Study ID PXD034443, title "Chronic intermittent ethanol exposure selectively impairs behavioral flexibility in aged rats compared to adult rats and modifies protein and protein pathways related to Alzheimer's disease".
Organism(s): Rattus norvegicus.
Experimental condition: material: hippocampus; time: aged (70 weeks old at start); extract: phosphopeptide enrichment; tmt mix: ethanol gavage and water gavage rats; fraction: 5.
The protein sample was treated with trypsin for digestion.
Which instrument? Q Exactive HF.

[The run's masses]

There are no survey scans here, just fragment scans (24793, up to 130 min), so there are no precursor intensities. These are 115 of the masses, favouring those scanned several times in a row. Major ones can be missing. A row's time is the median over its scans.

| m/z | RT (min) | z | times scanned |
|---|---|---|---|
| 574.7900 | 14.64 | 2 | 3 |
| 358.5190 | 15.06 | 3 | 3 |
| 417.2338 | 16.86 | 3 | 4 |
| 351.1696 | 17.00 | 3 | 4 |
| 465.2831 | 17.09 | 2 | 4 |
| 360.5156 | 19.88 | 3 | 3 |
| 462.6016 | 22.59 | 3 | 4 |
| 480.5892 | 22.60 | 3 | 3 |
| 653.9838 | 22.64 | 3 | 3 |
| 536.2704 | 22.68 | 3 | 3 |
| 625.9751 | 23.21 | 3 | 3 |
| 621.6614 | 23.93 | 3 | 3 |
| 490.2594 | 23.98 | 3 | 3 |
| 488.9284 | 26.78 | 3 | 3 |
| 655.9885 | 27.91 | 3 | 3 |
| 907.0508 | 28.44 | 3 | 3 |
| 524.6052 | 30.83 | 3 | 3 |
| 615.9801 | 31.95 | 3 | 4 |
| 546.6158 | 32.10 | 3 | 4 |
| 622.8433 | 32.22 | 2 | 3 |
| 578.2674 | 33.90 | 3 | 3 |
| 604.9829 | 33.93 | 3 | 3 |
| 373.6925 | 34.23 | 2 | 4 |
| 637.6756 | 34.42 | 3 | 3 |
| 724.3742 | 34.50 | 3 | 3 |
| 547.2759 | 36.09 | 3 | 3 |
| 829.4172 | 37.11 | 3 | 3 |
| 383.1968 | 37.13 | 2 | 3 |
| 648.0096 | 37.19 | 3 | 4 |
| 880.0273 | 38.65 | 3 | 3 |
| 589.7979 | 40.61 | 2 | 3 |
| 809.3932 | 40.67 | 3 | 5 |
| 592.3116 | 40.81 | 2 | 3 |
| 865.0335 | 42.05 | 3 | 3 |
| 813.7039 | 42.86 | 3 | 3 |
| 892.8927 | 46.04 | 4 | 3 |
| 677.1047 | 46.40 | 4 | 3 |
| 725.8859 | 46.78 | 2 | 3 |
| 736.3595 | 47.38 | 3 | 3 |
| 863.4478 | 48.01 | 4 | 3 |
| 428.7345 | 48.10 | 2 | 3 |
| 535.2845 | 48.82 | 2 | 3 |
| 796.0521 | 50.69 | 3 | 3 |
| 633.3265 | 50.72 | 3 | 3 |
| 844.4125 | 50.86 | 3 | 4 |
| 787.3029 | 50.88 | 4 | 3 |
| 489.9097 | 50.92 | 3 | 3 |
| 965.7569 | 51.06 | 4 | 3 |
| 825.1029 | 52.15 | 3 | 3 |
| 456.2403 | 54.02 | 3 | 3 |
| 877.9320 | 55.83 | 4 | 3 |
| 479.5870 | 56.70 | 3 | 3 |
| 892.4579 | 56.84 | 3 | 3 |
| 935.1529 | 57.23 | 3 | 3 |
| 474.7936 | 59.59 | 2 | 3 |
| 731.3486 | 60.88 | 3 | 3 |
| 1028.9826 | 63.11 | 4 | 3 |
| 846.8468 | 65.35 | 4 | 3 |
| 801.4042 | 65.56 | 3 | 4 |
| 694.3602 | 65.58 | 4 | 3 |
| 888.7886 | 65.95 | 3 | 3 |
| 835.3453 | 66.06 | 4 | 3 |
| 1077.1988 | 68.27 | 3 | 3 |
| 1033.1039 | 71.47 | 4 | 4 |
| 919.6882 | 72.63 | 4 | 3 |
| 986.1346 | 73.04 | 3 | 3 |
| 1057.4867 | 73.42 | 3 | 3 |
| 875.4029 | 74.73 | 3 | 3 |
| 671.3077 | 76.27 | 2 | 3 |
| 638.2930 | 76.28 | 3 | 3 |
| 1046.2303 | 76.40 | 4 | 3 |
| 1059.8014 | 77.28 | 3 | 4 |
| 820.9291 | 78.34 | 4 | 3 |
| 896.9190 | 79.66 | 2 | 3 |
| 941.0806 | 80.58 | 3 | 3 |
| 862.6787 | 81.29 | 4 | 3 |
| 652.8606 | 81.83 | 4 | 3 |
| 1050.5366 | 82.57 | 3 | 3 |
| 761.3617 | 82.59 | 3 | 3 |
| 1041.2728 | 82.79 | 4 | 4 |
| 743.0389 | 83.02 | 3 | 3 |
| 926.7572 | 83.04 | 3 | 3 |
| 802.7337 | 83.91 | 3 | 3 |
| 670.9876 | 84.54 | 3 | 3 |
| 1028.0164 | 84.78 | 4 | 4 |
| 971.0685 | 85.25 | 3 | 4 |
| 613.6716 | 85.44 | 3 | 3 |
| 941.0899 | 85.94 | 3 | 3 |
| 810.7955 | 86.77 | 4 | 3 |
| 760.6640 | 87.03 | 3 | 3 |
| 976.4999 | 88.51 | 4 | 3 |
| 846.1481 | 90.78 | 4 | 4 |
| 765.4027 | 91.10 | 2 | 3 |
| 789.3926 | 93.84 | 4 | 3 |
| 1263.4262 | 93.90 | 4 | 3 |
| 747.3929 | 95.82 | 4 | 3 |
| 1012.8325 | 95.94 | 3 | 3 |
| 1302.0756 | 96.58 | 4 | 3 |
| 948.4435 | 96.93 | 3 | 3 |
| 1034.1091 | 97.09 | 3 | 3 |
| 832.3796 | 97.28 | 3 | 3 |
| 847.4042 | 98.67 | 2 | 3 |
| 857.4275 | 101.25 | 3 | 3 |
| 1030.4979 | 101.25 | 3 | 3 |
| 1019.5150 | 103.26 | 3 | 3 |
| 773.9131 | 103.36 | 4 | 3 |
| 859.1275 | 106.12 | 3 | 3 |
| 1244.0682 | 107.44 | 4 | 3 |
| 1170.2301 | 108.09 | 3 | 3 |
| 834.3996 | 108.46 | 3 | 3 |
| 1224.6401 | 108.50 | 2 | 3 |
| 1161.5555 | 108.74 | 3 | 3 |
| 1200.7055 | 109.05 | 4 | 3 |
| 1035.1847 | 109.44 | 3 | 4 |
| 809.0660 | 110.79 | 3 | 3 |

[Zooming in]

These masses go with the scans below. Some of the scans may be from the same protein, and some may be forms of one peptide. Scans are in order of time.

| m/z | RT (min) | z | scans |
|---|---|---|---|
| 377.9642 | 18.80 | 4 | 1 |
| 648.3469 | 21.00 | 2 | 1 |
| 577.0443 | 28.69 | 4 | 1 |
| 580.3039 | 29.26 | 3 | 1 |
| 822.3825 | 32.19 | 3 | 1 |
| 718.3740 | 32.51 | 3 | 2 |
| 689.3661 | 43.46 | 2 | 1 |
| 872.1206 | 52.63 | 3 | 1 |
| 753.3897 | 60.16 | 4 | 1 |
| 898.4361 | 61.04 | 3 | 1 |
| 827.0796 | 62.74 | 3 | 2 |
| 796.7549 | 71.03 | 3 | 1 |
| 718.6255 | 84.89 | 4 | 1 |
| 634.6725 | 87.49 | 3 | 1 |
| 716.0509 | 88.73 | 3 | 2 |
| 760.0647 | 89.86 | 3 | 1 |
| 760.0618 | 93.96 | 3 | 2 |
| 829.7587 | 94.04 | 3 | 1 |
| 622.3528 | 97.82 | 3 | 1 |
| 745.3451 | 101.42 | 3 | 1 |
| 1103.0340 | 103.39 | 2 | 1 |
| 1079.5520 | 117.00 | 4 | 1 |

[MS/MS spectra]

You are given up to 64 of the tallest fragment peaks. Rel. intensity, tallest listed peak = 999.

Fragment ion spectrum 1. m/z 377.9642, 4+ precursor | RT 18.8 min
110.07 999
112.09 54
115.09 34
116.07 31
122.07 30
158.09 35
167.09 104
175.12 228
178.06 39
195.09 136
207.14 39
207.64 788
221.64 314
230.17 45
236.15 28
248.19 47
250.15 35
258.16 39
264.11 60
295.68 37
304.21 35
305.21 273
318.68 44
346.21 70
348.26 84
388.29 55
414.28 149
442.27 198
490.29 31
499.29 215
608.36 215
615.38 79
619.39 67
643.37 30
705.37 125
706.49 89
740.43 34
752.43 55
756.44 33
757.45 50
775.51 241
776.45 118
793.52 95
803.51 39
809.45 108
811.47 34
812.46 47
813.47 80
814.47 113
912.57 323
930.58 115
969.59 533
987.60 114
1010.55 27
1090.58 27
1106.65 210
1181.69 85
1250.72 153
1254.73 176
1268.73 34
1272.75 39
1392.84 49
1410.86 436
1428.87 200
Annotation: 175.12 y1 +R | 304.21 y2^2 +K[TMTpro] | 706.49 y3 +V | 1010.55 y5 +HS[Phospho] | 442.27 b1 +[TMTpro]-H | 221.64 b1^2 | 499.29 b2 +G | 250.15 b2^2 | 318.68 b3^2 +H | 158.09 y1-NH3 | 775.51 y4-H3PO4 | 912.57 y5-H3PO4 | 969.59 y6-H3PO4 | 705.37 b4-H3PO4 | 414.28 a1 | 608.36 a3 | 167.09 int(GH-CO) | 195.09 int(GH) | 110.07 Imm-H | 112.09 Imm-R-NH3 | 305.21 cleaved tag
Proposed sequence: [TMTpro]-HGHS[Phospho]VK[TMTpro]R
Assignment confidence: 99%

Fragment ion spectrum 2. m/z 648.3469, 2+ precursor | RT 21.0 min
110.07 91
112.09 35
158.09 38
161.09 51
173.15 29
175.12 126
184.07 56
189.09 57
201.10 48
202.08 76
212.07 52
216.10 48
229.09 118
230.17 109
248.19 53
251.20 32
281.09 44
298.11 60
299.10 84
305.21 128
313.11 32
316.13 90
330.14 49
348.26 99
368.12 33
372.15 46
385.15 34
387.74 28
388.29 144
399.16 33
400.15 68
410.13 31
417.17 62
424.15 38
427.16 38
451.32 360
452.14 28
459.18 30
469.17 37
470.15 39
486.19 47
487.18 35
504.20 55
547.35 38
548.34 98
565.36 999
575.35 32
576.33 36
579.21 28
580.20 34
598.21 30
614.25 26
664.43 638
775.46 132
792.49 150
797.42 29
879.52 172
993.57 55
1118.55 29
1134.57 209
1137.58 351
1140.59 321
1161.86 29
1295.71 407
Annotation: 451.32 y1 +K[TMTpro] | 565.36 y2 +N | 664.43 y3 +V | 792.49 y4 +Q | 879.52 y5 +S | 993.57 y6 +N | 189.09 b2 +TS | 417.17 b4 +NN | 504.20 b5 +S | 547.35 y2-H2O | 548.34 y2-NH3 | 775.46 y4-NH3 | 399.16 b4-H2O | 400.15 b4-NH3 | 486.19 b5-H2O | 487.18 b5-NH3 | 614.25 b6-H2O | 161.09 a2 | 184.07 int(SN-H2O) | 201.10 int(NN-CO) | 202.08 int(SN) | 216.10 int(SQ) | 229.09 int(NN) | 298.11 int(SNN-H2O) | 316.13 int(SNN) | 330.14 int(NSQ) | 305.21 cleaved tag
Proposed sequence: TSNNSQVNK[TMTpro]
Assignment confidence: 99%

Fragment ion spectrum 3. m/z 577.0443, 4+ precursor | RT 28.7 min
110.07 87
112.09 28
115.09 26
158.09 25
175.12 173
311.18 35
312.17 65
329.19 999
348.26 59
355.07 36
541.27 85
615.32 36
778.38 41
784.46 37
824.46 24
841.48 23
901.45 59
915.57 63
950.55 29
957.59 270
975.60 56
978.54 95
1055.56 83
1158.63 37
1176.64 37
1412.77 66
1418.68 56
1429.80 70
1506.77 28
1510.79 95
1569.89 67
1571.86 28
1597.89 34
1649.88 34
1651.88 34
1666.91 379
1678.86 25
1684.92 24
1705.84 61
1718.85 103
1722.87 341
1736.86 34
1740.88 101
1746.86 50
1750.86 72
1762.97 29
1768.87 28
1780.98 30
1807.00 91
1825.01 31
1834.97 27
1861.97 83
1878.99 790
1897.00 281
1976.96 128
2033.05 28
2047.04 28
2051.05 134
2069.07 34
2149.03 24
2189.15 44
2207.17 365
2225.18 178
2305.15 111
Annotation: 175.12 y1 +R | 329.19 y3 +PG | 541.27 y5 +PD | 784.46 b4 | 841.48 b5 +G | 978.54 b6 +H | 1176.64 b8 +PT | 1429.80 b10 +PR | 1597.89 b12 +PA | 1976.96 b15 +S[Phospho]PD | 158.09 y1-NH3 | 311.18 y3-H2O | 312.17 y3-NH3 | 778.38 y8-H3PO4 | 615.32 y12-H3PO4^2 | 824.46 b5-NH3 | 1158.63 b8-H2O | 1412.77 b10-NH3 | 1666.91 b13-H3PO4 | 1746.86 b13-H2O | 1878.99 b15-H3PO4 | 2033.05 b17-H3PO4 | 950.55 a6 | 1569.89 a12 | 2305.15 prec | 110.07 Imm-H | 112.09 Imm-R-NH3
Proposed sequence: [TMTpro]-RPPEGHPTPRPAS[Phospho]PDPGR
Assignment confidence: 99%

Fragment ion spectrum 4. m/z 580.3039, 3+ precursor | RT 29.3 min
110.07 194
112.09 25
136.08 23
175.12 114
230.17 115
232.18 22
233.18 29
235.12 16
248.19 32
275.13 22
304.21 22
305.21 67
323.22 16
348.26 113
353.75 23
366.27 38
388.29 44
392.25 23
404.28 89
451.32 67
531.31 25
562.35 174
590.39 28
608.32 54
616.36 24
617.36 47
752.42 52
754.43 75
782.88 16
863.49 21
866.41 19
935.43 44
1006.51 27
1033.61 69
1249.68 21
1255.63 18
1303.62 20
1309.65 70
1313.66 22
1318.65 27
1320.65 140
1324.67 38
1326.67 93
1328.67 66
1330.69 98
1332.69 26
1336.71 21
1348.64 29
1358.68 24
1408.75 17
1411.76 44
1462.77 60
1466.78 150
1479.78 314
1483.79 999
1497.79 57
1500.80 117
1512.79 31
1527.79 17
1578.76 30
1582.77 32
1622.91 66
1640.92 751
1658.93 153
Annotation: 175.12 y1 +R | 304.21 y2^2 +K[TMTpro] | 353.75 y3^2 +V | 392.25 b1 +[TMTpro]-S | 608.32 b3 +SE | 866.41 b6 +SGN | 590.39 y2-NH3 | 1033.61 y7-H3PO4 | 1249.68 y9-H3PO4 | 935.43 b7-H3PO4 | 112.09 Imm-R-NH3 | 305.21 cleaved tag
Proposed sequence: [TMTpro]-SSESGNS[Phospho]VK[TMTpro]R
Assignment confidence: 85%

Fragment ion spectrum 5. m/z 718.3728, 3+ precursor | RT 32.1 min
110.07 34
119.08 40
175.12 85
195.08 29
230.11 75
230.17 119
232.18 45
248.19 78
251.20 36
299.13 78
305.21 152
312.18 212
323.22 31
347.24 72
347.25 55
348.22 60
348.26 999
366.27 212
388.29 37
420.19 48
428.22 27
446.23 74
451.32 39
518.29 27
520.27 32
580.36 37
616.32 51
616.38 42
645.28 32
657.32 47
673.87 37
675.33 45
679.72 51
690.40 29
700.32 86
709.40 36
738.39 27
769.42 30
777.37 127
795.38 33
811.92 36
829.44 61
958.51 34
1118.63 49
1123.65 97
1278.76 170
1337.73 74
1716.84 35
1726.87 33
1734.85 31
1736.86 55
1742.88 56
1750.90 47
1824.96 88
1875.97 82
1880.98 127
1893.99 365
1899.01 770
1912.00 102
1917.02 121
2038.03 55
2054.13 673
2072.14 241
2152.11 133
Annotation: 451.32 y1 +K[TMTpro] | 580.36 y2 +E | 709.40 y3 +E | 1278.76 y5 +HK[TMTpro] | 769.42 y8^2 +GSD | 518.29 b3-H3PO4 | 777.37 b6-H3PO4 | 673.87 b8-H3PO4^2 | 738.39 b9-H3PO4^2 | 110.07 Imm-H | 305.21 cleaved tag
Proposed sequence: [TMTpro]-S[Phospho]GSGSDHK[TMTpro]EEK[TMTpro]
Assignment confidence: 65%
Close rivals: [TMTpro]-SGS[Phospho]GSDHK[TMTpro]EEK[TMTpro], 25%
The site of the modification is ambiguous.

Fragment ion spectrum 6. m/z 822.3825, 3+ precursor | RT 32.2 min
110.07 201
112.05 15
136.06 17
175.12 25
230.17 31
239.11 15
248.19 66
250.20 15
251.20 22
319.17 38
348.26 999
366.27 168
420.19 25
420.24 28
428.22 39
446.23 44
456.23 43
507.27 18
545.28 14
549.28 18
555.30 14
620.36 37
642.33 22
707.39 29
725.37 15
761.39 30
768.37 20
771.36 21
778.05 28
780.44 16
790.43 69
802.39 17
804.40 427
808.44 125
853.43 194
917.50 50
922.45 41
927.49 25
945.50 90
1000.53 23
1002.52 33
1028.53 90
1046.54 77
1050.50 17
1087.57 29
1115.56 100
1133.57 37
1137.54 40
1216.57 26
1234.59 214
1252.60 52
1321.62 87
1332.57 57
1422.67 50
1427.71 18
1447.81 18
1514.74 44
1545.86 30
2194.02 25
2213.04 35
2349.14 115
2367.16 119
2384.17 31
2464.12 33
Annotation: 175.12 y1 +R | 319.17 y3 +GS | 456.23 y4 +H | 555.30 y5 +V | 642.33 y6 +S | 853.43 y8 +PN | 1332.57 y12 | 420.24 b1 +[TMTpro]-D | 507.27 b2 +S | 620.36 b3 +L | 707.39 b4 +S | 808.44 b5 +T | 945.50 b6 +H | 1046.54 b7 +T | 1133.57 b8 +S | 922.45 y9-H3PO4 | 1050.50 y10-H3PO4 | 1137.54 y11-H3PO4 | 1234.59 y12-H3PO4 | 1321.62 y13-H3PO4 | 1422.67 y14-H3PO4 | 790.43 b5-H2O | 927.49 b6-H2O | 1028.53 b7-H2O | 1115.56 b8-H2O | 1427.71 b11-H2O | 1514.74 b12-H3PO4 | 780.44 a5 | 917.50 a6 | 239.11 int(TH) | 110.07 Imm-H
Proposed sequence: [TMTpro]-DSLSTHTSPSQS[Phospho]PNSVHGSR
Assignment confidence: 98%

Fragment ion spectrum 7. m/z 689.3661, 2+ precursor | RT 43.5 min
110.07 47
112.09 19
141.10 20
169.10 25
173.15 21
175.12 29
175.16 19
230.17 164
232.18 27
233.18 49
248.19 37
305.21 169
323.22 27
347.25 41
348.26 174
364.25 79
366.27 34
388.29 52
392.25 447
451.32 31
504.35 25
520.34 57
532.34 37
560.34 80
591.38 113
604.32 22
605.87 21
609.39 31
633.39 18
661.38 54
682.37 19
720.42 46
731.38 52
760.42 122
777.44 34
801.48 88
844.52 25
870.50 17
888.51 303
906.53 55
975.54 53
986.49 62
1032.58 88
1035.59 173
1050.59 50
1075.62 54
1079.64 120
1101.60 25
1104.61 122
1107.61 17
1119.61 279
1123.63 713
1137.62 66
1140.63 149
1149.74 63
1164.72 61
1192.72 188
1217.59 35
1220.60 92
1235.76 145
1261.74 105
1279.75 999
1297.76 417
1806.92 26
Annotation: 451.32 y1 +K[TMTpro] | 986.49 y6 | 392.25 b1 +[TMTpro]-S | 560.34 b3 +PA | 760.42 b5 +EA | 520.34 y2-H3PO4 | 591.38 y3-H3PO4 | 720.42 y4-H3PO4 | 888.51 y6-H3PO4 | 364.25 a1 | 532.34 a3 | 305.21 cleaved tag
Proposed sequence: [TMTpro]-SPAEAS[Phospho]K[TMTpro]
Assignment confidence: 99%

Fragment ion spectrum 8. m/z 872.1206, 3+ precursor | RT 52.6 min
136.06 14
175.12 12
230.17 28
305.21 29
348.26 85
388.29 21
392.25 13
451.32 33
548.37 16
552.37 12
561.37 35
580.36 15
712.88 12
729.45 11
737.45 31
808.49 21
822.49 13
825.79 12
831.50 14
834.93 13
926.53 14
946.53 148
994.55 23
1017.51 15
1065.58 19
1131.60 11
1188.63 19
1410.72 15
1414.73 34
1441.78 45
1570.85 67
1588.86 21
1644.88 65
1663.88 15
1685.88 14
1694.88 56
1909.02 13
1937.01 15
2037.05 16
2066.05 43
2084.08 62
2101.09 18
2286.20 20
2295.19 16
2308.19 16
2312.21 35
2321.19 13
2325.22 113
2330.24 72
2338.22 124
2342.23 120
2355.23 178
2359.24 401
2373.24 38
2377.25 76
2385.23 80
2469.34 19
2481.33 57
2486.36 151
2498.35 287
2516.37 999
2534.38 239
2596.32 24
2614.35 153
Annotation: 451.32 y1 +K[TMTpro] | 580.36 y2 +E | 822.49 y4 +IE | 831.50 b4 | 946.53 b5 +D | 1131.60 b7 +GQ | 1188.63 b8 +G | 1441.78 b10 +PR | 1570.85 y12-H3PO4 | 1685.88 y13-H3PO4 | 712.88 b10-NH3^2 | 1694.88 b13-H3PO4 | 1937.01 b15-H3PO4 | 2066.05 b16-H3PO4 | 2614.35 prec | 305.21 cleaved tag
Proposed sequence: [TMTpro]-IRQEDGQGPRPSS[Phospho]IEEK[TMTpro]
Assignment confidence: 60%
Close rivals: [TMTpro]-IRQEDGQGPRPS[Phospho]SIEEK[TMTpro], 30%
The site of the modification is ambiguous.

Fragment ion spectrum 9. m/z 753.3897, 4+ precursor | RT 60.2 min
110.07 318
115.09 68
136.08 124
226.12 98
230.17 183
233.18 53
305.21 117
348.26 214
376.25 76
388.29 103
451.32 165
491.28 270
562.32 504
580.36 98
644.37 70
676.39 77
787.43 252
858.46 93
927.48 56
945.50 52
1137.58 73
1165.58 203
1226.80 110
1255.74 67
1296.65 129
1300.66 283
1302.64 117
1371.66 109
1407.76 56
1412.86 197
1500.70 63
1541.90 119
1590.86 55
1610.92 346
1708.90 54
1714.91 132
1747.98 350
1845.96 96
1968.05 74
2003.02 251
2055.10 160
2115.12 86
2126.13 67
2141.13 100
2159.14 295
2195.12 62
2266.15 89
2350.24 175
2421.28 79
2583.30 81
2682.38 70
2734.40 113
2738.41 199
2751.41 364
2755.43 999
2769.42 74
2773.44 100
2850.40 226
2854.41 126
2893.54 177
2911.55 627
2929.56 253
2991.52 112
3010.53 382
Annotation: 451.32 y1 +K[TMTpro] | 580.36 y2 +E | 1226.80 y5 +TLK[TMTpro] | 1412.86 y7 +GE | 1541.90 y8 +E | 1708.90 y9 +S[Phospho] | 1845.96 y10 +H | 376.25 b1 +[TMTpro]-A | 491.28 b2 +D | 562.32 b3 +A | 787.43 b5 +PQ | 858.46 b6 +A | 945.50 b7 +S | 1165.58 b9 +GY | 1302.64 b10 +H | 1610.92 y9-H3PO4 | 1747.98 y10-H3PO4 | 1968.05 y12-H3PO4 | 2055.10 y13-H3PO4 | 2126.13 y14-H3PO4 | 927.48 b7-H2O | 1371.66 b11-H3PO4 | 1500.70 b12-H3PO4 | 348.26 a1 | 1137.58 a9 | 3010.53 prec | 110.07 Imm-H | 136.08 Imm-Y | 305.21 cleaved tag
Proposed sequence: [TMTpro]-ADAPQASGYHS[Phospho]EGETLK[TMTpro]EK[TMTpro]
Assignment confidence: 99%

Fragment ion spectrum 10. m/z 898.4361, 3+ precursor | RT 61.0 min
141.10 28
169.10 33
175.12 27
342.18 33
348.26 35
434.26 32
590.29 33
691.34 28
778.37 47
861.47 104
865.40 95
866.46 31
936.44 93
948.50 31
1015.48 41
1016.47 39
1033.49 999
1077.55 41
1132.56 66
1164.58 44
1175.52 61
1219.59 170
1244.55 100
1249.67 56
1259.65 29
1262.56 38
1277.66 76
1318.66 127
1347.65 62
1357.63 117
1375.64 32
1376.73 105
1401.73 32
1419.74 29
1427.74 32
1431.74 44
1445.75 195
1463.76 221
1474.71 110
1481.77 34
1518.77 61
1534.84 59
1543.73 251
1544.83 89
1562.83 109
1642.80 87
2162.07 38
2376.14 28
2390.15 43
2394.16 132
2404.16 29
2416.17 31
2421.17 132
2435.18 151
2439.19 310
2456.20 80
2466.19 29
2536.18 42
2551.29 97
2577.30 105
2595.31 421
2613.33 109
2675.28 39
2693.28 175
Annotation: 175.12 y1 +R | 590.29 y6 | 691.34 y7 +T | 778.37 y8 +S | 865.40 y9 +S | 936.44 y10 +A | 1033.49 y11 +P | 1132.56 y12 +V | 1219.59 y13 +S | 1318.66 y14 +V | 1431.74 y15 +I | 1518.77 y16 +S | 434.26 b1 +[TMTpro]-E | 1175.52 b7 | 1262.56 b8 +S | 1375.64 b9 +I | 1474.71 b10 +V | 342.18 y3-NH3 | 1015.48 y11-H2O | 1016.47 y11-NH3 | 2162.07 y22-H3PO4 | 861.47 b5-H3PO4 | 948.50 b6-H3PO4 | 1077.55 b7-H3PO4 | 1164.58 b8-H3PO4 | 1244.55 b8-H2O | 1277.66 b9-H3PO4 | 1357.63 b9-H2O | 1376.73 b10-H3PO4 | 1463.76 b11-H3PO4 | 1543.73 b11-H2O | 1562.83 b12-H3PO4 | 1642.80 b12-H2O | 1347.65 a9 | 2693.28 prec | 141.10 int(PA-CO) | 169.10 int(PA)
Proposed sequence: [TMTpro]-ETRTS[Phospho]SESIVSVPASSTSGSPSR
Assignment confidence: 50%
Close rivals: [TMTpro]-ET[Phospho]RTSSESIVSVPASSTSGSPSR, 20%; [TMTpro]-ETRT[Phospho]SSESIVSVPASSTSGSPSR, 15%; [TMTpro]-ETRTSS[Phospho]ESIVSVPASSTSGSPSR, 10%
The site of the modification is ambiguous.

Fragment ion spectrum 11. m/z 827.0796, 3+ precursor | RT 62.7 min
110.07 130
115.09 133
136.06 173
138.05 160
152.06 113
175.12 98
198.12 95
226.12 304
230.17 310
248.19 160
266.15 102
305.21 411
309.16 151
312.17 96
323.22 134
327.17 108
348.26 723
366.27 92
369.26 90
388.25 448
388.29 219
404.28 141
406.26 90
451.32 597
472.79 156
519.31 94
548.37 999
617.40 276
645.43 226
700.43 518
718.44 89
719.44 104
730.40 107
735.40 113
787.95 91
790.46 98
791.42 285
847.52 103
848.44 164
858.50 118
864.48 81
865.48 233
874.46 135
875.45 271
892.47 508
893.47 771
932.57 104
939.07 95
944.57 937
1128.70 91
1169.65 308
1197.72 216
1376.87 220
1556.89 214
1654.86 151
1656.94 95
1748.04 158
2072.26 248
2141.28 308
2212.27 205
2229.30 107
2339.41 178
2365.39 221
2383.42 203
Annotation: 451.32 y1 +K[TMTpro] | 548.37 y2 +P | 404.28 b1 +[TMTpro]-V | 519.31 b2 +D | 791.42 b5 +TNG | 892.47 b6 +T | 617.40 y3-H3PO4 | 718.44 y4-H3PO4 | 874.46 b6-H2O | 864.48 a6 | 309.16 int(TPQ-H2O) | 327.17 int(TPQ) | 305.21 cleaved tag
Proposed sequence: [TMTpro]-VDTNGTPQTTADSATS[Phospho]PK[TMTpro]
Assignment confidence: 85%

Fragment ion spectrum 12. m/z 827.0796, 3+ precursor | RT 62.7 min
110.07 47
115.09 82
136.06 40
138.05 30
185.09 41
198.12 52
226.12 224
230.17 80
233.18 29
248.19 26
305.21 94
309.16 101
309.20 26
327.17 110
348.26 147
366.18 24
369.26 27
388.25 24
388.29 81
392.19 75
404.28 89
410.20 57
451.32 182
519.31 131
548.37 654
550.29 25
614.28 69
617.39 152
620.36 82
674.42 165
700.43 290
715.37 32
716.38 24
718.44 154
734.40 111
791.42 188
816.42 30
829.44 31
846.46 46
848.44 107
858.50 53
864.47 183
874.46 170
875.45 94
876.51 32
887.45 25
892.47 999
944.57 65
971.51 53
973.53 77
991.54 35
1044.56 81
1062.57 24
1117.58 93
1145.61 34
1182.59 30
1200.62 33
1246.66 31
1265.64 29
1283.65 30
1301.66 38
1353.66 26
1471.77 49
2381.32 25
The same precursor as scan 11 and at about the same time. Recurring here: scan 11's b1, b2, b5, b6, y1 and y2.
Annotation: 451.32 y1 +K[TMTpro] | 548.37 y2 +P | 715.37 y3 +S[Phospho] | 816.42 y4 +T | 887.45 y5 +A | 404.28 b1 +[TMTpro]-V | 519.31 b2 +D | 620.36 b3 +T | 734.40 b4 +N | 791.42 b5 +G | 892.47 b6 +T | 1117.58 b8 +PQ | 617.39 y3-H3PO4 | 309.20 y3-H3PO4^2 | 718.44 y4-H3PO4 | 876.51 y6-H3PO4 | 991.54 y7-H3PO4 | 1062.57 y8-H3PO4 | 716.38 b4-H2O | 874.46 b6-H2O | 875.45 b6-NH3 | 971.51 b7-H2O | 1200.62 b9-H2O | 1301.66 b10-H2O | 864.47 a6 | 198.12 int(PQ-CO) | 226.12 int(PQ) | 309.16 int(TPQ-H2O) | 327.17 int(TPQ) | 614.28 int(PQTTAD) | 305.21 cleaved tag
Proposed sequence: [TMTpro]-VDTNGTPQTTADSATS[Phospho]PK[TMTpro]
Assignment confidence: 99%

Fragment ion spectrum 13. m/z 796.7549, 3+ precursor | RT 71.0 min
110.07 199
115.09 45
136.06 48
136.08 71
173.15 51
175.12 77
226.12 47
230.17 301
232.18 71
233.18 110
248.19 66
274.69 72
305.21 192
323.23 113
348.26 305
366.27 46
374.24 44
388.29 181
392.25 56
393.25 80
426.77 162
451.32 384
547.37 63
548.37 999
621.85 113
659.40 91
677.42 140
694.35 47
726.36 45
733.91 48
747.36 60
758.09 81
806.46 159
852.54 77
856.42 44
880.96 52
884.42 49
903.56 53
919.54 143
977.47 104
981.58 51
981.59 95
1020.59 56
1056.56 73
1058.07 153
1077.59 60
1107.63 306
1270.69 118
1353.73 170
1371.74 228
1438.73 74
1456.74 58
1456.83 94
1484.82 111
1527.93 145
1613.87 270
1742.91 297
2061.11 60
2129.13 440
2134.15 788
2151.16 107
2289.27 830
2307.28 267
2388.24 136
Annotation: 451.32 y1 +K[TMTpro] | 548.37 y2 +P | 274.69 y2^2 | 677.42 y3 +E | 806.46 y4 +E | 919.54 y5 +L | 1020.59 y6 +T | 852.54 b2 +[TMTpro]-K[TMTpro]D | 426.77 b2^2 | 981.59 b3 +E | 856.42 b9^2 | 659.40 y3-H2O | 1438.73 y10-H3PO4 | 1107.63 b5-H3PO4 | 1270.69 b6-H3PO4 | 1371.74 b7-H3PO4 | 726.36 b7-H2O^2 | 1484.82 b8-H3PO4 | 1613.87 b9-H3PO4 | 1742.91 b10-H3PO4 | 2388.24 prec | 136.08 Imm-Y | 305.21 cleaved tag
Proposed sequence: [TMTpro]-K[TMTpro]DEGS[Phospho]YTLEEPK[TMTpro]
Assignment confidence: 95%

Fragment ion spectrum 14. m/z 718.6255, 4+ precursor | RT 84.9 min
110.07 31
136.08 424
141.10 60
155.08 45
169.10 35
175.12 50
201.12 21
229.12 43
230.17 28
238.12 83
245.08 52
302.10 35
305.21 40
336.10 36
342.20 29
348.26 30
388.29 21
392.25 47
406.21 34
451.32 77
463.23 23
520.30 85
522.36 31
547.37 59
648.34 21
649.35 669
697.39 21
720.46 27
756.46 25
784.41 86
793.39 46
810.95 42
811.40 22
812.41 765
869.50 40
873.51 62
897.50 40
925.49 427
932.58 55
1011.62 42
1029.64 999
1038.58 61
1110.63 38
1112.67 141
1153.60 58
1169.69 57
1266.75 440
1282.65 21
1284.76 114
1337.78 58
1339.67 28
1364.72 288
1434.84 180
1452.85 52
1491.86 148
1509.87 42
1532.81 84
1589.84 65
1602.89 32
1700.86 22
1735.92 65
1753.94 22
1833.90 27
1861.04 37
Annotation: 175.12 y1 +R | 932.58 y5 | 1029.64 y6 +P | 1364.72 y9 +PGT[Phospho] | 1532.81 y11 +PA | 1589.84 y12 +G | 1833.90 y14 +DE | 392.25 b1 +[TMTpro]-S | 520.30 b2 +Q | 649.35 b3 +E | 812.41 b4 +Y | 925.49 b5 +L | 1038.58 b6 +L | 1153.60 b7 +D | 1282.65 b8 +E | 1339.67 b9 +G | 1011.62 y6-H2O | 1112.67 y7-H3PO4 | 1169.69 y8-H3PO4 | 1266.75 y9-H3PO4 | 1337.78 y10-H3PO4 | 1434.84 y11-H3PO4 | 1491.86 y12-H3PO4 | 1700.86 y13-H2O | 810.95 y13-H3PO4^2 | 1735.92 y14-H3PO4 | 784.41 a4 | 897.50 a5 | 141.10 int(PA-CO) | 155.08 int(GP) | 169.10 int(PA) | 201.12 int(LD-CO) | 229.12 int(LD) | 245.08 int(DE) | 302.10 int(DEG) | 336.10 int(PGT[Phospho]) | 342.20 int(LLD) | 756.46 int(PPK[TMTpro]E) | 136.08 Imm-Y | 305.21 cleaved tag
Proposed sequence: [TMTpro]-SQEYLLDEGPAPGT[Phospho]PPK[TMTpro]EVR
Assignment confidence: 99%

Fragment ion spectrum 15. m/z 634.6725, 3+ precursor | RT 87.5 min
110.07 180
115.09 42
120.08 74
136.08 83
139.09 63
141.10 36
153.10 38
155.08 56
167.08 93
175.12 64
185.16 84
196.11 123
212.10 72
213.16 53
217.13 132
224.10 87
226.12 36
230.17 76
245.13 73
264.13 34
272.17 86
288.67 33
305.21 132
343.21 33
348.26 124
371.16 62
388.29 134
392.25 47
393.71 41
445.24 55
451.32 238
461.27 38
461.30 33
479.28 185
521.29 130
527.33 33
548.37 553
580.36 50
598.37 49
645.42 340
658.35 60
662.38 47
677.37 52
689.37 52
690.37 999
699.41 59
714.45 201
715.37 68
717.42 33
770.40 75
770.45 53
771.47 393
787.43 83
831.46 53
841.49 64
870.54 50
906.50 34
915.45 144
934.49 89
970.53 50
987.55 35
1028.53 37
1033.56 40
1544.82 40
Annotation: 451.32 y1 +K[TMTpro] | 548.37 y2 +P | 645.42 y3 +P | 392.25 b1 +[TMTpro]-S | 479.28 b2 +S | 690.37 b4 +PN | 787.43 b5 +P | 934.49 b6 +F | 1033.56 b7 +V | 714.45 y4-H3PO4 | 771.47 y5-H3PO4 | 870.54 y6-H3PO4 | 461.27 b2-H2O | 770.40 b5-NH3 | 662.38 a4 | 906.50 a6 | 212.10 int(PN) | 217.13 int(PF-CO) | 245.13 int(PF) | 120.08 Imm-F | 305.21 cleaved tag
Proposed sequence: [TMTpro]-SSPNPFVGS[Phospho]PPK[TMTpro]
Assignment confidence: 99%

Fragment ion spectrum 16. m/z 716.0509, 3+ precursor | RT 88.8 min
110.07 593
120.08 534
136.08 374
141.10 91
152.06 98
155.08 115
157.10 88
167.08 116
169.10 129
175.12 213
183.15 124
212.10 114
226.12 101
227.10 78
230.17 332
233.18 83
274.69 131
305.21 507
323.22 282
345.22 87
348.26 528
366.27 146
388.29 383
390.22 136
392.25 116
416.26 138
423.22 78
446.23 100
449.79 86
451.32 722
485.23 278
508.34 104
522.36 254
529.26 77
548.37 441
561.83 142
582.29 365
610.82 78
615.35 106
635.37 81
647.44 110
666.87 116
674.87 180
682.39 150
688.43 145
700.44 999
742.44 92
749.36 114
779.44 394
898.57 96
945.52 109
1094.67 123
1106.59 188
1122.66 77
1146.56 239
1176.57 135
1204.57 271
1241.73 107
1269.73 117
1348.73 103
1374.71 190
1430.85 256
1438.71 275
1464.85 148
Annotation: 451.32 y1 +K[TMTpro] | 522.36 y2 +A | 682.39 y3 +C[Carbamidomethyl] | 779.44 y4 +P | 390.22 y4^2 | 1348.73 y9 | 674.87 y9^2 | 610.82 b8^2 | 749.36 y10-H2O^2 | 700.44 b4-H3PO4 | 1122.66 b8-H3PO4 | 561.83 b8-H3PO4^2 | 1269.73 b9-H3PO4 | 635.37 b9-H3PO4^2 | 423.22 int(PPVE) | 120.08 Imm-F | 305.21 cleaved tag
Proposed sequence: [TMTpro]-RLGS[Phospho]PPVEFPC[Carbamidomethyl]AK[TMTpro]
Assignment confidence: 99%

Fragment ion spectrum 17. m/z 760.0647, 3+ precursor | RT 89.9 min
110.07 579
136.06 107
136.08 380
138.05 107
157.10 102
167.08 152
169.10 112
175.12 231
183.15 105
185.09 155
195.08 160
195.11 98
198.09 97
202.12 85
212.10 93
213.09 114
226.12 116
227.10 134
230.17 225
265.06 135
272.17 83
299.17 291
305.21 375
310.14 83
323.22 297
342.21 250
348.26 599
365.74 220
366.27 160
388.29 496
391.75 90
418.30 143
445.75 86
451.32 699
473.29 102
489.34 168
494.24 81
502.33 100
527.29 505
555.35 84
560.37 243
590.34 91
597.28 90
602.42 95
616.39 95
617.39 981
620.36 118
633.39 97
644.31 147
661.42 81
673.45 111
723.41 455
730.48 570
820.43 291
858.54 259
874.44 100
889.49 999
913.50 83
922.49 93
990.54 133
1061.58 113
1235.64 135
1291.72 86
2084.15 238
Annotation: 175.12 y1 +R | 527.29 y5 | 723.41 y7 +PV | 494.24 y9^2 +PS[Phospho] | 489.34 b2 +[TMTpro]-AL | 560.37 b3 +A | 617.39 b4 +G | 730.48 b5 +L | 858.54 b6 +Q | 1291.72 b11 | 889.49 y9-H3PO4 | 990.54 y10-H3PO4 | 1061.58 y11-H3PO4 | 1235.64 y13-H3PO4 | 348.26 a1 | 299.17 int(GLQ) | 305.21 cleaved tag
Proposed sequence: [TMTpro]-ALAGLQSSSATPS[Phospho]PVPSPAR
Assignment confidence: 95%

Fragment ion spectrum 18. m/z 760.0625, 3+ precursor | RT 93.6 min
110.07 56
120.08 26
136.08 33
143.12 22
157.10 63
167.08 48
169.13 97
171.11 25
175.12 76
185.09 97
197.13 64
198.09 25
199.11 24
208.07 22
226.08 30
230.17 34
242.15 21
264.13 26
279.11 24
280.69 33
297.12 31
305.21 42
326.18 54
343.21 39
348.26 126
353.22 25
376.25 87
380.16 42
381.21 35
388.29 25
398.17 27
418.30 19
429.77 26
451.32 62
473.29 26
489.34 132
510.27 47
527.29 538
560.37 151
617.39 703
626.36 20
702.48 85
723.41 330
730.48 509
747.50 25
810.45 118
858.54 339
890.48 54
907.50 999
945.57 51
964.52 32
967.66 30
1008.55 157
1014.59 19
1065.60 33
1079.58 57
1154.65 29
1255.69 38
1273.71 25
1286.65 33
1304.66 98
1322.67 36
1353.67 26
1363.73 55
Same precursor as scan 17, but 4 min later. A modification may sit on another residue here, which would move the fragments between the two sites. The peaks in common include that scan's b2, b3, b4, b5, b6, y1, y5 and y7.
Annotation: 175.12 y1 +R | 343.21 y3 +PA | 527.29 y5 +PS | 626.36 y6 +V | 723.41 y7 +P | 810.45 y8 +S | 907.50 y9 +P | 1008.55 y10 +T | 1079.58 y11 +A | 376.25 b1 +[TMTpro]-A | 489.34 b2 +L | 560.37 b3 +A | 617.39 b4 +G | 730.48 b5 +L | 858.54 b6 +Q | 945.57 b7 +S | 326.18 y3-NH3 | 510.27 y5-NH3 | 890.48 y9-NH3 | 1322.67 y14-H3PO4 | 1014.59 b8-H2O | 1273.71 b11-H3PO4 | 1353.67 b11-H2O | 348.26 a1 | 702.48 a5 | 143.12 int(GL-CO) | 157.10 int(PS-CO) | 167.08 int(PS-H2O) | 169.13 int(PV-CO) | 171.11 int(GL) | 185.09 int(PS) | 197.13 int(PV) | 199.11 int(TP) | 242.15 int(LQ) | 381.21 int(PSPV) | 305.21 cleaved tag
Proposed sequence: [TMTpro]-ALAGLQSSS[Phospho]ATPSPVPSPAR
Assignment confidence: 55%
Close rivals: [TMTpro]-ALAGLQSS[Phospho]SATPSPVPSPAR, 45%
The site of the modification is ambiguous.

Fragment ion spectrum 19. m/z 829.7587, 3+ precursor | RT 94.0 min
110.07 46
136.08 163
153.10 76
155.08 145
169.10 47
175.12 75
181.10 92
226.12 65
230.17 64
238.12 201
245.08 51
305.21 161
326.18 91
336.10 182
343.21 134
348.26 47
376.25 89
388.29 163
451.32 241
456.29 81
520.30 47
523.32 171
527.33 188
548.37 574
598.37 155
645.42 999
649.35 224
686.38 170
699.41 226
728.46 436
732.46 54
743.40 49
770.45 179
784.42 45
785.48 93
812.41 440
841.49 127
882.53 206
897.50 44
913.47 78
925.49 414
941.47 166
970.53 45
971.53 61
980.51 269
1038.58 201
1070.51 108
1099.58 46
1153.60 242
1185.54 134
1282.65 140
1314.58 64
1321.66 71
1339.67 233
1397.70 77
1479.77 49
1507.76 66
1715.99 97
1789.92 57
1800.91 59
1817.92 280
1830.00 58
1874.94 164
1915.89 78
Compared with scan 14, this peptide measures about 384.22 Da lighter. The peaks in common include that scan's b2, b3, b4, b5, b6, b7, b8 and b9. Shifted by that mass: that scan's y5 to 548.37 (y2 here), y6 to 645.42 (y3 here), y9 to 980.51 (y6 here).
Annotation: 451.32 y1 +K[TMTpro] | 548.37 y2 +P | 645.42 y3 +P | 980.51 y6 +PGT[Phospho] | 520.30 b2 +[TMTpro]-SQ | 649.35 b3 +E | 812.41 b4 +Y | 925.49 b5 +L | 1038.58 b6 +L | 1153.60 b7 +D | 1282.65 b8 +E | 1339.67 b9 +G | 1507.76 b11 +PA | 728.46 y4-H3PO4 | 785.48 y5-H3PO4 | 882.53 y6-H3PO4 | 1321.66 b9-H2O | 784.42 a4 | 897.50 a5 | 1479.77 a11 | 155.08 int(GP) | 169.10 int(PA) | 226.12 int(GPA) | 245.08 int(DE) | 336.10 int(PGT[Phospho]) | 136.08 Imm-Y | 305.21 cleaved tag
Proposed sequence: [TMTpro]-SQEYLLDEGPAPGT[Phospho]PPK[TMTpro]
Assignment confidence: 99%

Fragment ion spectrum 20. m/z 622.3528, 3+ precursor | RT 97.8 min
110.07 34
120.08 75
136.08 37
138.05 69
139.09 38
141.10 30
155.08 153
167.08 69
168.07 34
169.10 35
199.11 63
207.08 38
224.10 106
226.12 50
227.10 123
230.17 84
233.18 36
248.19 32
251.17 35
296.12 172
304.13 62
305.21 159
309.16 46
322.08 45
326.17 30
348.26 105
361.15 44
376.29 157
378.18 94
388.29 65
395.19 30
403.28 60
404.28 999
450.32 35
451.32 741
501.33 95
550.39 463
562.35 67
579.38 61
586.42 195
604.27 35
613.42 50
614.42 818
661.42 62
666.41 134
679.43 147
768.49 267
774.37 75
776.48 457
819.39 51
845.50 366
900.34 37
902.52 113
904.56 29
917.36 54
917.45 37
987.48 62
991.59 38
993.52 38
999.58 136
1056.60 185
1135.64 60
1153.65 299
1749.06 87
Annotation: 451.32 y1 +K[TMTpro] | 550.39 y2 +V | 679.43 y3 +E | 776.48 y4 +P | 404.28 b1 +[TMTpro]-V | 501.33 b2 +P | 614.42 b3 +L | 768.49 b5 +PG | 661.42 y3-H2O | 845.50 y5-H3PO4 | 902.52 y6-H3PO4 | 999.58 y7-H3PO4 | 1056.60 y8-H3PO4 | 1153.65 y9-H3PO4 | 904.56 b7-H2O | 991.59 b8-H3PO4 | 376.29 a1 | 586.42 a3 | 155.08 int(PG) | 199.11 int(PE-CO) | 227.10 int(PE) | 309.16 int(PGPG) | 322.08 int(PGS[Phospho]) | 326.17 int(PEV) | 305.21 cleaved tag
Proposed sequence: [TMTpro]-VPLPGPGS[Phospho]PEVK[TMTpro]
Assignment confidence: 99%

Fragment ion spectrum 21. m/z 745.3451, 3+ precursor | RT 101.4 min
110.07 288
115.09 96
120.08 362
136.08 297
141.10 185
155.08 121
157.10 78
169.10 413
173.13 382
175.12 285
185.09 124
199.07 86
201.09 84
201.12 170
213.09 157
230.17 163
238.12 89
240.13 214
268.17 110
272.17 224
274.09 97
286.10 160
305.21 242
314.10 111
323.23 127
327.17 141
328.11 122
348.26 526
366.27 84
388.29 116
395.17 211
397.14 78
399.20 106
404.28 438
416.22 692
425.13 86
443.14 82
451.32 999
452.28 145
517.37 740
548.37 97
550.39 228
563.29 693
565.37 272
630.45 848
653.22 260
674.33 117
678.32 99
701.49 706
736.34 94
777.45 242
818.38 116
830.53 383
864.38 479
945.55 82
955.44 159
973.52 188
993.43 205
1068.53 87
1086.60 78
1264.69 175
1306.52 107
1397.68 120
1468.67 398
Annotation: 175.12 y1 +R | 416.22 y4 +PSG | 563.29 y5 +F | 678.32 y6 +D | 864.38 y8 +EG | 993.43 y9 +E | 404.28 b1 +[TMTpro]-V | 517.37 b2 +L | 630.45 b3 +L | 701.49 b4 +A | 830.53 b5 +E | 945.55 b6 +D | 399.20 y4-NH3 | 1306.52 y12-H3PO4 | 157.10 int(PS-CO) | 185.09 int(PS) | 201.09 int(AE) | 120.08 Imm-F | 305.21 cleaved tag
Proposed sequence: [TMTpro]-VLLAEDS[Phospho]EEEGDFPSGR
Assignment confidence: 99%

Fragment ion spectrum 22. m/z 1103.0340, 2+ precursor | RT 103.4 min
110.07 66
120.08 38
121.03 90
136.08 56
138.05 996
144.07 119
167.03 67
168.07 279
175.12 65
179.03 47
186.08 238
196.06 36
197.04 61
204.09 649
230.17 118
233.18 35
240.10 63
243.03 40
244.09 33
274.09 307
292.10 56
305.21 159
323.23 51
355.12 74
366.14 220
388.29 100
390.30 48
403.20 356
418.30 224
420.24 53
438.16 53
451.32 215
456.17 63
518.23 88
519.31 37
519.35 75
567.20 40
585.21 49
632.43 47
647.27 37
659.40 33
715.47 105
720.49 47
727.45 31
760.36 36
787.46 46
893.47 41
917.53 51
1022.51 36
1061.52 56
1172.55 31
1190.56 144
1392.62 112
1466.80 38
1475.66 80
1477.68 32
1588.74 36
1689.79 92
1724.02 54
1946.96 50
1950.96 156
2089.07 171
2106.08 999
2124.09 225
Annotation: 175.12 y1 +R | 403.20 y4 +GNG | 518.23 y5 +D | 647.27 y6 +E | 760.36 y7 +I | 1061.52 y10 +STL | 1190.56 y11 +E | 1392.62 y13 +SD | 418.30 b1 +[TMTpro]-L | 519.35 b2 +T | 632.43 b3 +L | 1172.55 y11-H2O | 1475.66 y14-H3PO4 | 1588.74 y15-H3PO4 | 1689.79 y16-H3PO4 | 715.47 b4-H3PO4 | 917.53 b6-H3PO4 | 390.30 a1 | 305.21 cleaved tag
Proposed sequence: [TMTpro]-LTLT[Phospho]SDESTLIEDGNGR
Assignment confidence: 95%

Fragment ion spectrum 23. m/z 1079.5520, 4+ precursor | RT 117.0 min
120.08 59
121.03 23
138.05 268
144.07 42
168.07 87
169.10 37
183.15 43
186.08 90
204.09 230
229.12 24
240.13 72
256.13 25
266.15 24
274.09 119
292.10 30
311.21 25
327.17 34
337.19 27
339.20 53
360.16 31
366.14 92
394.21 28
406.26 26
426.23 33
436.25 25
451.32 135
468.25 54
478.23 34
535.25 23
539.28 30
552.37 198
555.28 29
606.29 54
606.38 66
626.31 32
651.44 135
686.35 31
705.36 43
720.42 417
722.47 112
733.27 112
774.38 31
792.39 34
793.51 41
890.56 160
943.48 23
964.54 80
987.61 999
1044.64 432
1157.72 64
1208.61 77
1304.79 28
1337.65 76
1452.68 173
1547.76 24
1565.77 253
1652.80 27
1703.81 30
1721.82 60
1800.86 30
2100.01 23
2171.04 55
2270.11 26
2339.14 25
Annotation: 451.32 y1 +K[TMTpro] | 552.37 y2 +T | 651.44 y3 +V | 722.47 y4 +A | 793.51 y5 +A | 890.56 y6 +P | 987.61 y7 +P | 1044.64 y8 +G | 1157.72 y9 +L | 1304.79 y10 +F | 406.26 b1 +[TMTpro]-T | 606.38 b3 +SL | 720.42 b4 +N | 964.54 b6 +PF | 1208.61 b8 +DE | 1337.65 b9 +E | 1452.68 b10 +D | 1565.77 b11 +L | 1652.80 b12 +S | 1547.76 b11-H2O | 1721.82 b13-H3PO4 | 169.10 int(PA) | 229.12 int(DL) | 240.13 int(PAA) | 256.13 int(SPA) | 266.15 int(PPA) | 327.17 int(SPAA) | 337.19 int(PPAA) | 339.20 int(PAAV) | 360.16 int(PFD) | 436.25 int(PPAAV) | 468.25 int(PIEGA) | 539.28 int(PAAVEA) | 733.27 int(PFDEED) | 120.08 Imm-F
Proposed sequence: [TMTpro]-TSLNPFDEEDLSS[Phospho]PIEGAVSPAAVEAFLGPPAAVTK[TMTpro]
Assignment confidence: 65%
Close rivals: [TMTpro]-TSLNPFDEEDLSSPIEGAVS[Phospho]PAAVEAFLGPPAAVTK[TMTpro], 30%
The site of the modification is ambiguous.

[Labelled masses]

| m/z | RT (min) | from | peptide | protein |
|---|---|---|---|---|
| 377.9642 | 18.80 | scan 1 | [TMTpro]-HGHS[Phospho]VK[TMTpro]R | Caskin1 |
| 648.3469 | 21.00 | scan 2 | TSNNSQVNK[TMTpro] | Serinc1 |
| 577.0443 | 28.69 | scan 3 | [TMTpro]-RPPEGHPTPRPAS[Phospho]PDPGR | Caskin1 |
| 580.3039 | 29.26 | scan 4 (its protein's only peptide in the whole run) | [TMTpro]-SSESGNS[Phospho]VK[TMTpro]R | Psme3ip1 (rests on one peptide) |
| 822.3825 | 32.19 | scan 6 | [TMTpro]-DSLSTHTSPSQS[Phospho]PNSVHGSR | Rbsn |
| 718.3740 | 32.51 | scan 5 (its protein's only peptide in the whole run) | [TMTpro]-S[Phospho]GSGSDHK[TMTpro]EEK[TMTpro] (site uncertain) | Ip6k1 (rests on one peptide) |
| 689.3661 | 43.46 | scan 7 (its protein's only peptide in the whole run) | [TMTpro]-SPAEAS[Phospho]K[TMTpro] | Hivep3 (rests on one peptide) |
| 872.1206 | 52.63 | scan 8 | [TMTpro]-IRQEDGQGPRPSS[Phospho]IEEK[TMTpro] (site uncertain) | Caskin1 |
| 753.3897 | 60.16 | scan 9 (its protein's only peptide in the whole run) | [TMTpro]-ADAPQASGYHS[Phospho]EGETLK[TMTpro]EK[TMTpro] | Usp54 (rests on one peptide) |
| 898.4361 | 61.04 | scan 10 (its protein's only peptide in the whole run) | [TMTpro]-ETRTS[Phospho]SESIVSVPASSTSGSPSR (site uncertain) | Ablim2 (rests on one peptide) |
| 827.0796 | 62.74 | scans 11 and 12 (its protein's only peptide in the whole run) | [TMTpro]-VDTNGTPQTTADSATS[Phospho]PK[TMTpro] | Plekhg1 (rests on one peptide) |
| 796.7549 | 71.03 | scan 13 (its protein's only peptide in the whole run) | [TMTpro]-K[TMTpro]DEGS[Phospho]YTLEEPK[TMTpro] | Sdc3 (rests on one peptide) |
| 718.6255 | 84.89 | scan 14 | [TMTpro]-SQEYLLDEGPAPGT[Phospho]PPK[TMTpro]EVR | Caskin1 |
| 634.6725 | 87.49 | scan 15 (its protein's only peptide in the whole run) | [TMTpro]-SSPNPFVGS[Phospho]PPK[TMTpro] | Dab2 (rests on one peptide) |
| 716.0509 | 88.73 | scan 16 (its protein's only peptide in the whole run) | [TMTpro]-RLGS[Phospho]PPVEFPC[Carbamidomethyl]AK[TMTpro] | Usp38 (rests on one peptide) |
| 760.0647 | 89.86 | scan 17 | [TMTpro]-ALAGLQSSSATPS[Phospho]PVPSPAR | Caskin1 |
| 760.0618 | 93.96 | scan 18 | [TMTpro]-ALAGLQSSS[Phospho]ATPSPVPSPAR (site uncertain) | Caskin1 |
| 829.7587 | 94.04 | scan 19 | [TMTpro]-SQEYLLDEGPAPGT[Phospho]PPK[TMTpro] | Caskin1 |
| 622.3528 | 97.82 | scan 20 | [TMTpro]-VPLPGPGS[Phospho]PEVK[TMTpro] | Caskin1 |
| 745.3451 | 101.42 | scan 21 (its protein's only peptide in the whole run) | [TMTpro]-VLLAEDS[Phospho]EEEGDFPSGR | Mdc1 (rests on one peptide) |
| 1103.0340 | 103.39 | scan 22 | [TMTpro]-LTLT[Phospho]SDESTLIEDGNGR | Serinc1 |
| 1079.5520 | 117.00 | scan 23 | [TMTpro]-TSLNPFDEEDLSS[Phospho]PIEGAVSPAAVEAFLGPPAAVTK[TMTpro] (site uncertain) | Rbsn |

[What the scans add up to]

- Scans 1, 3, 8, 14, 17, 18, 19 and 20: 7 peptides of Caskin-1 (Caskin1, Q8VHK2). These scans cover residues 727-746, 750-756, 1023-1040, 1251-1262, 1287-1306 and 1389-1405 of its 1430 residues.
- Scans 2 and 22: 2 peptides of Serine incorporator 1 (Serinc1, Q7TNK0). These scans cover residues 335-360 of its 453 residues.
- Scans 6 and 23: 2 peptides of Rabenosyn, RAB effector (Rbsn, D3ZL11). These scans cover residues 207-226 and 623-658 of its 783 residues.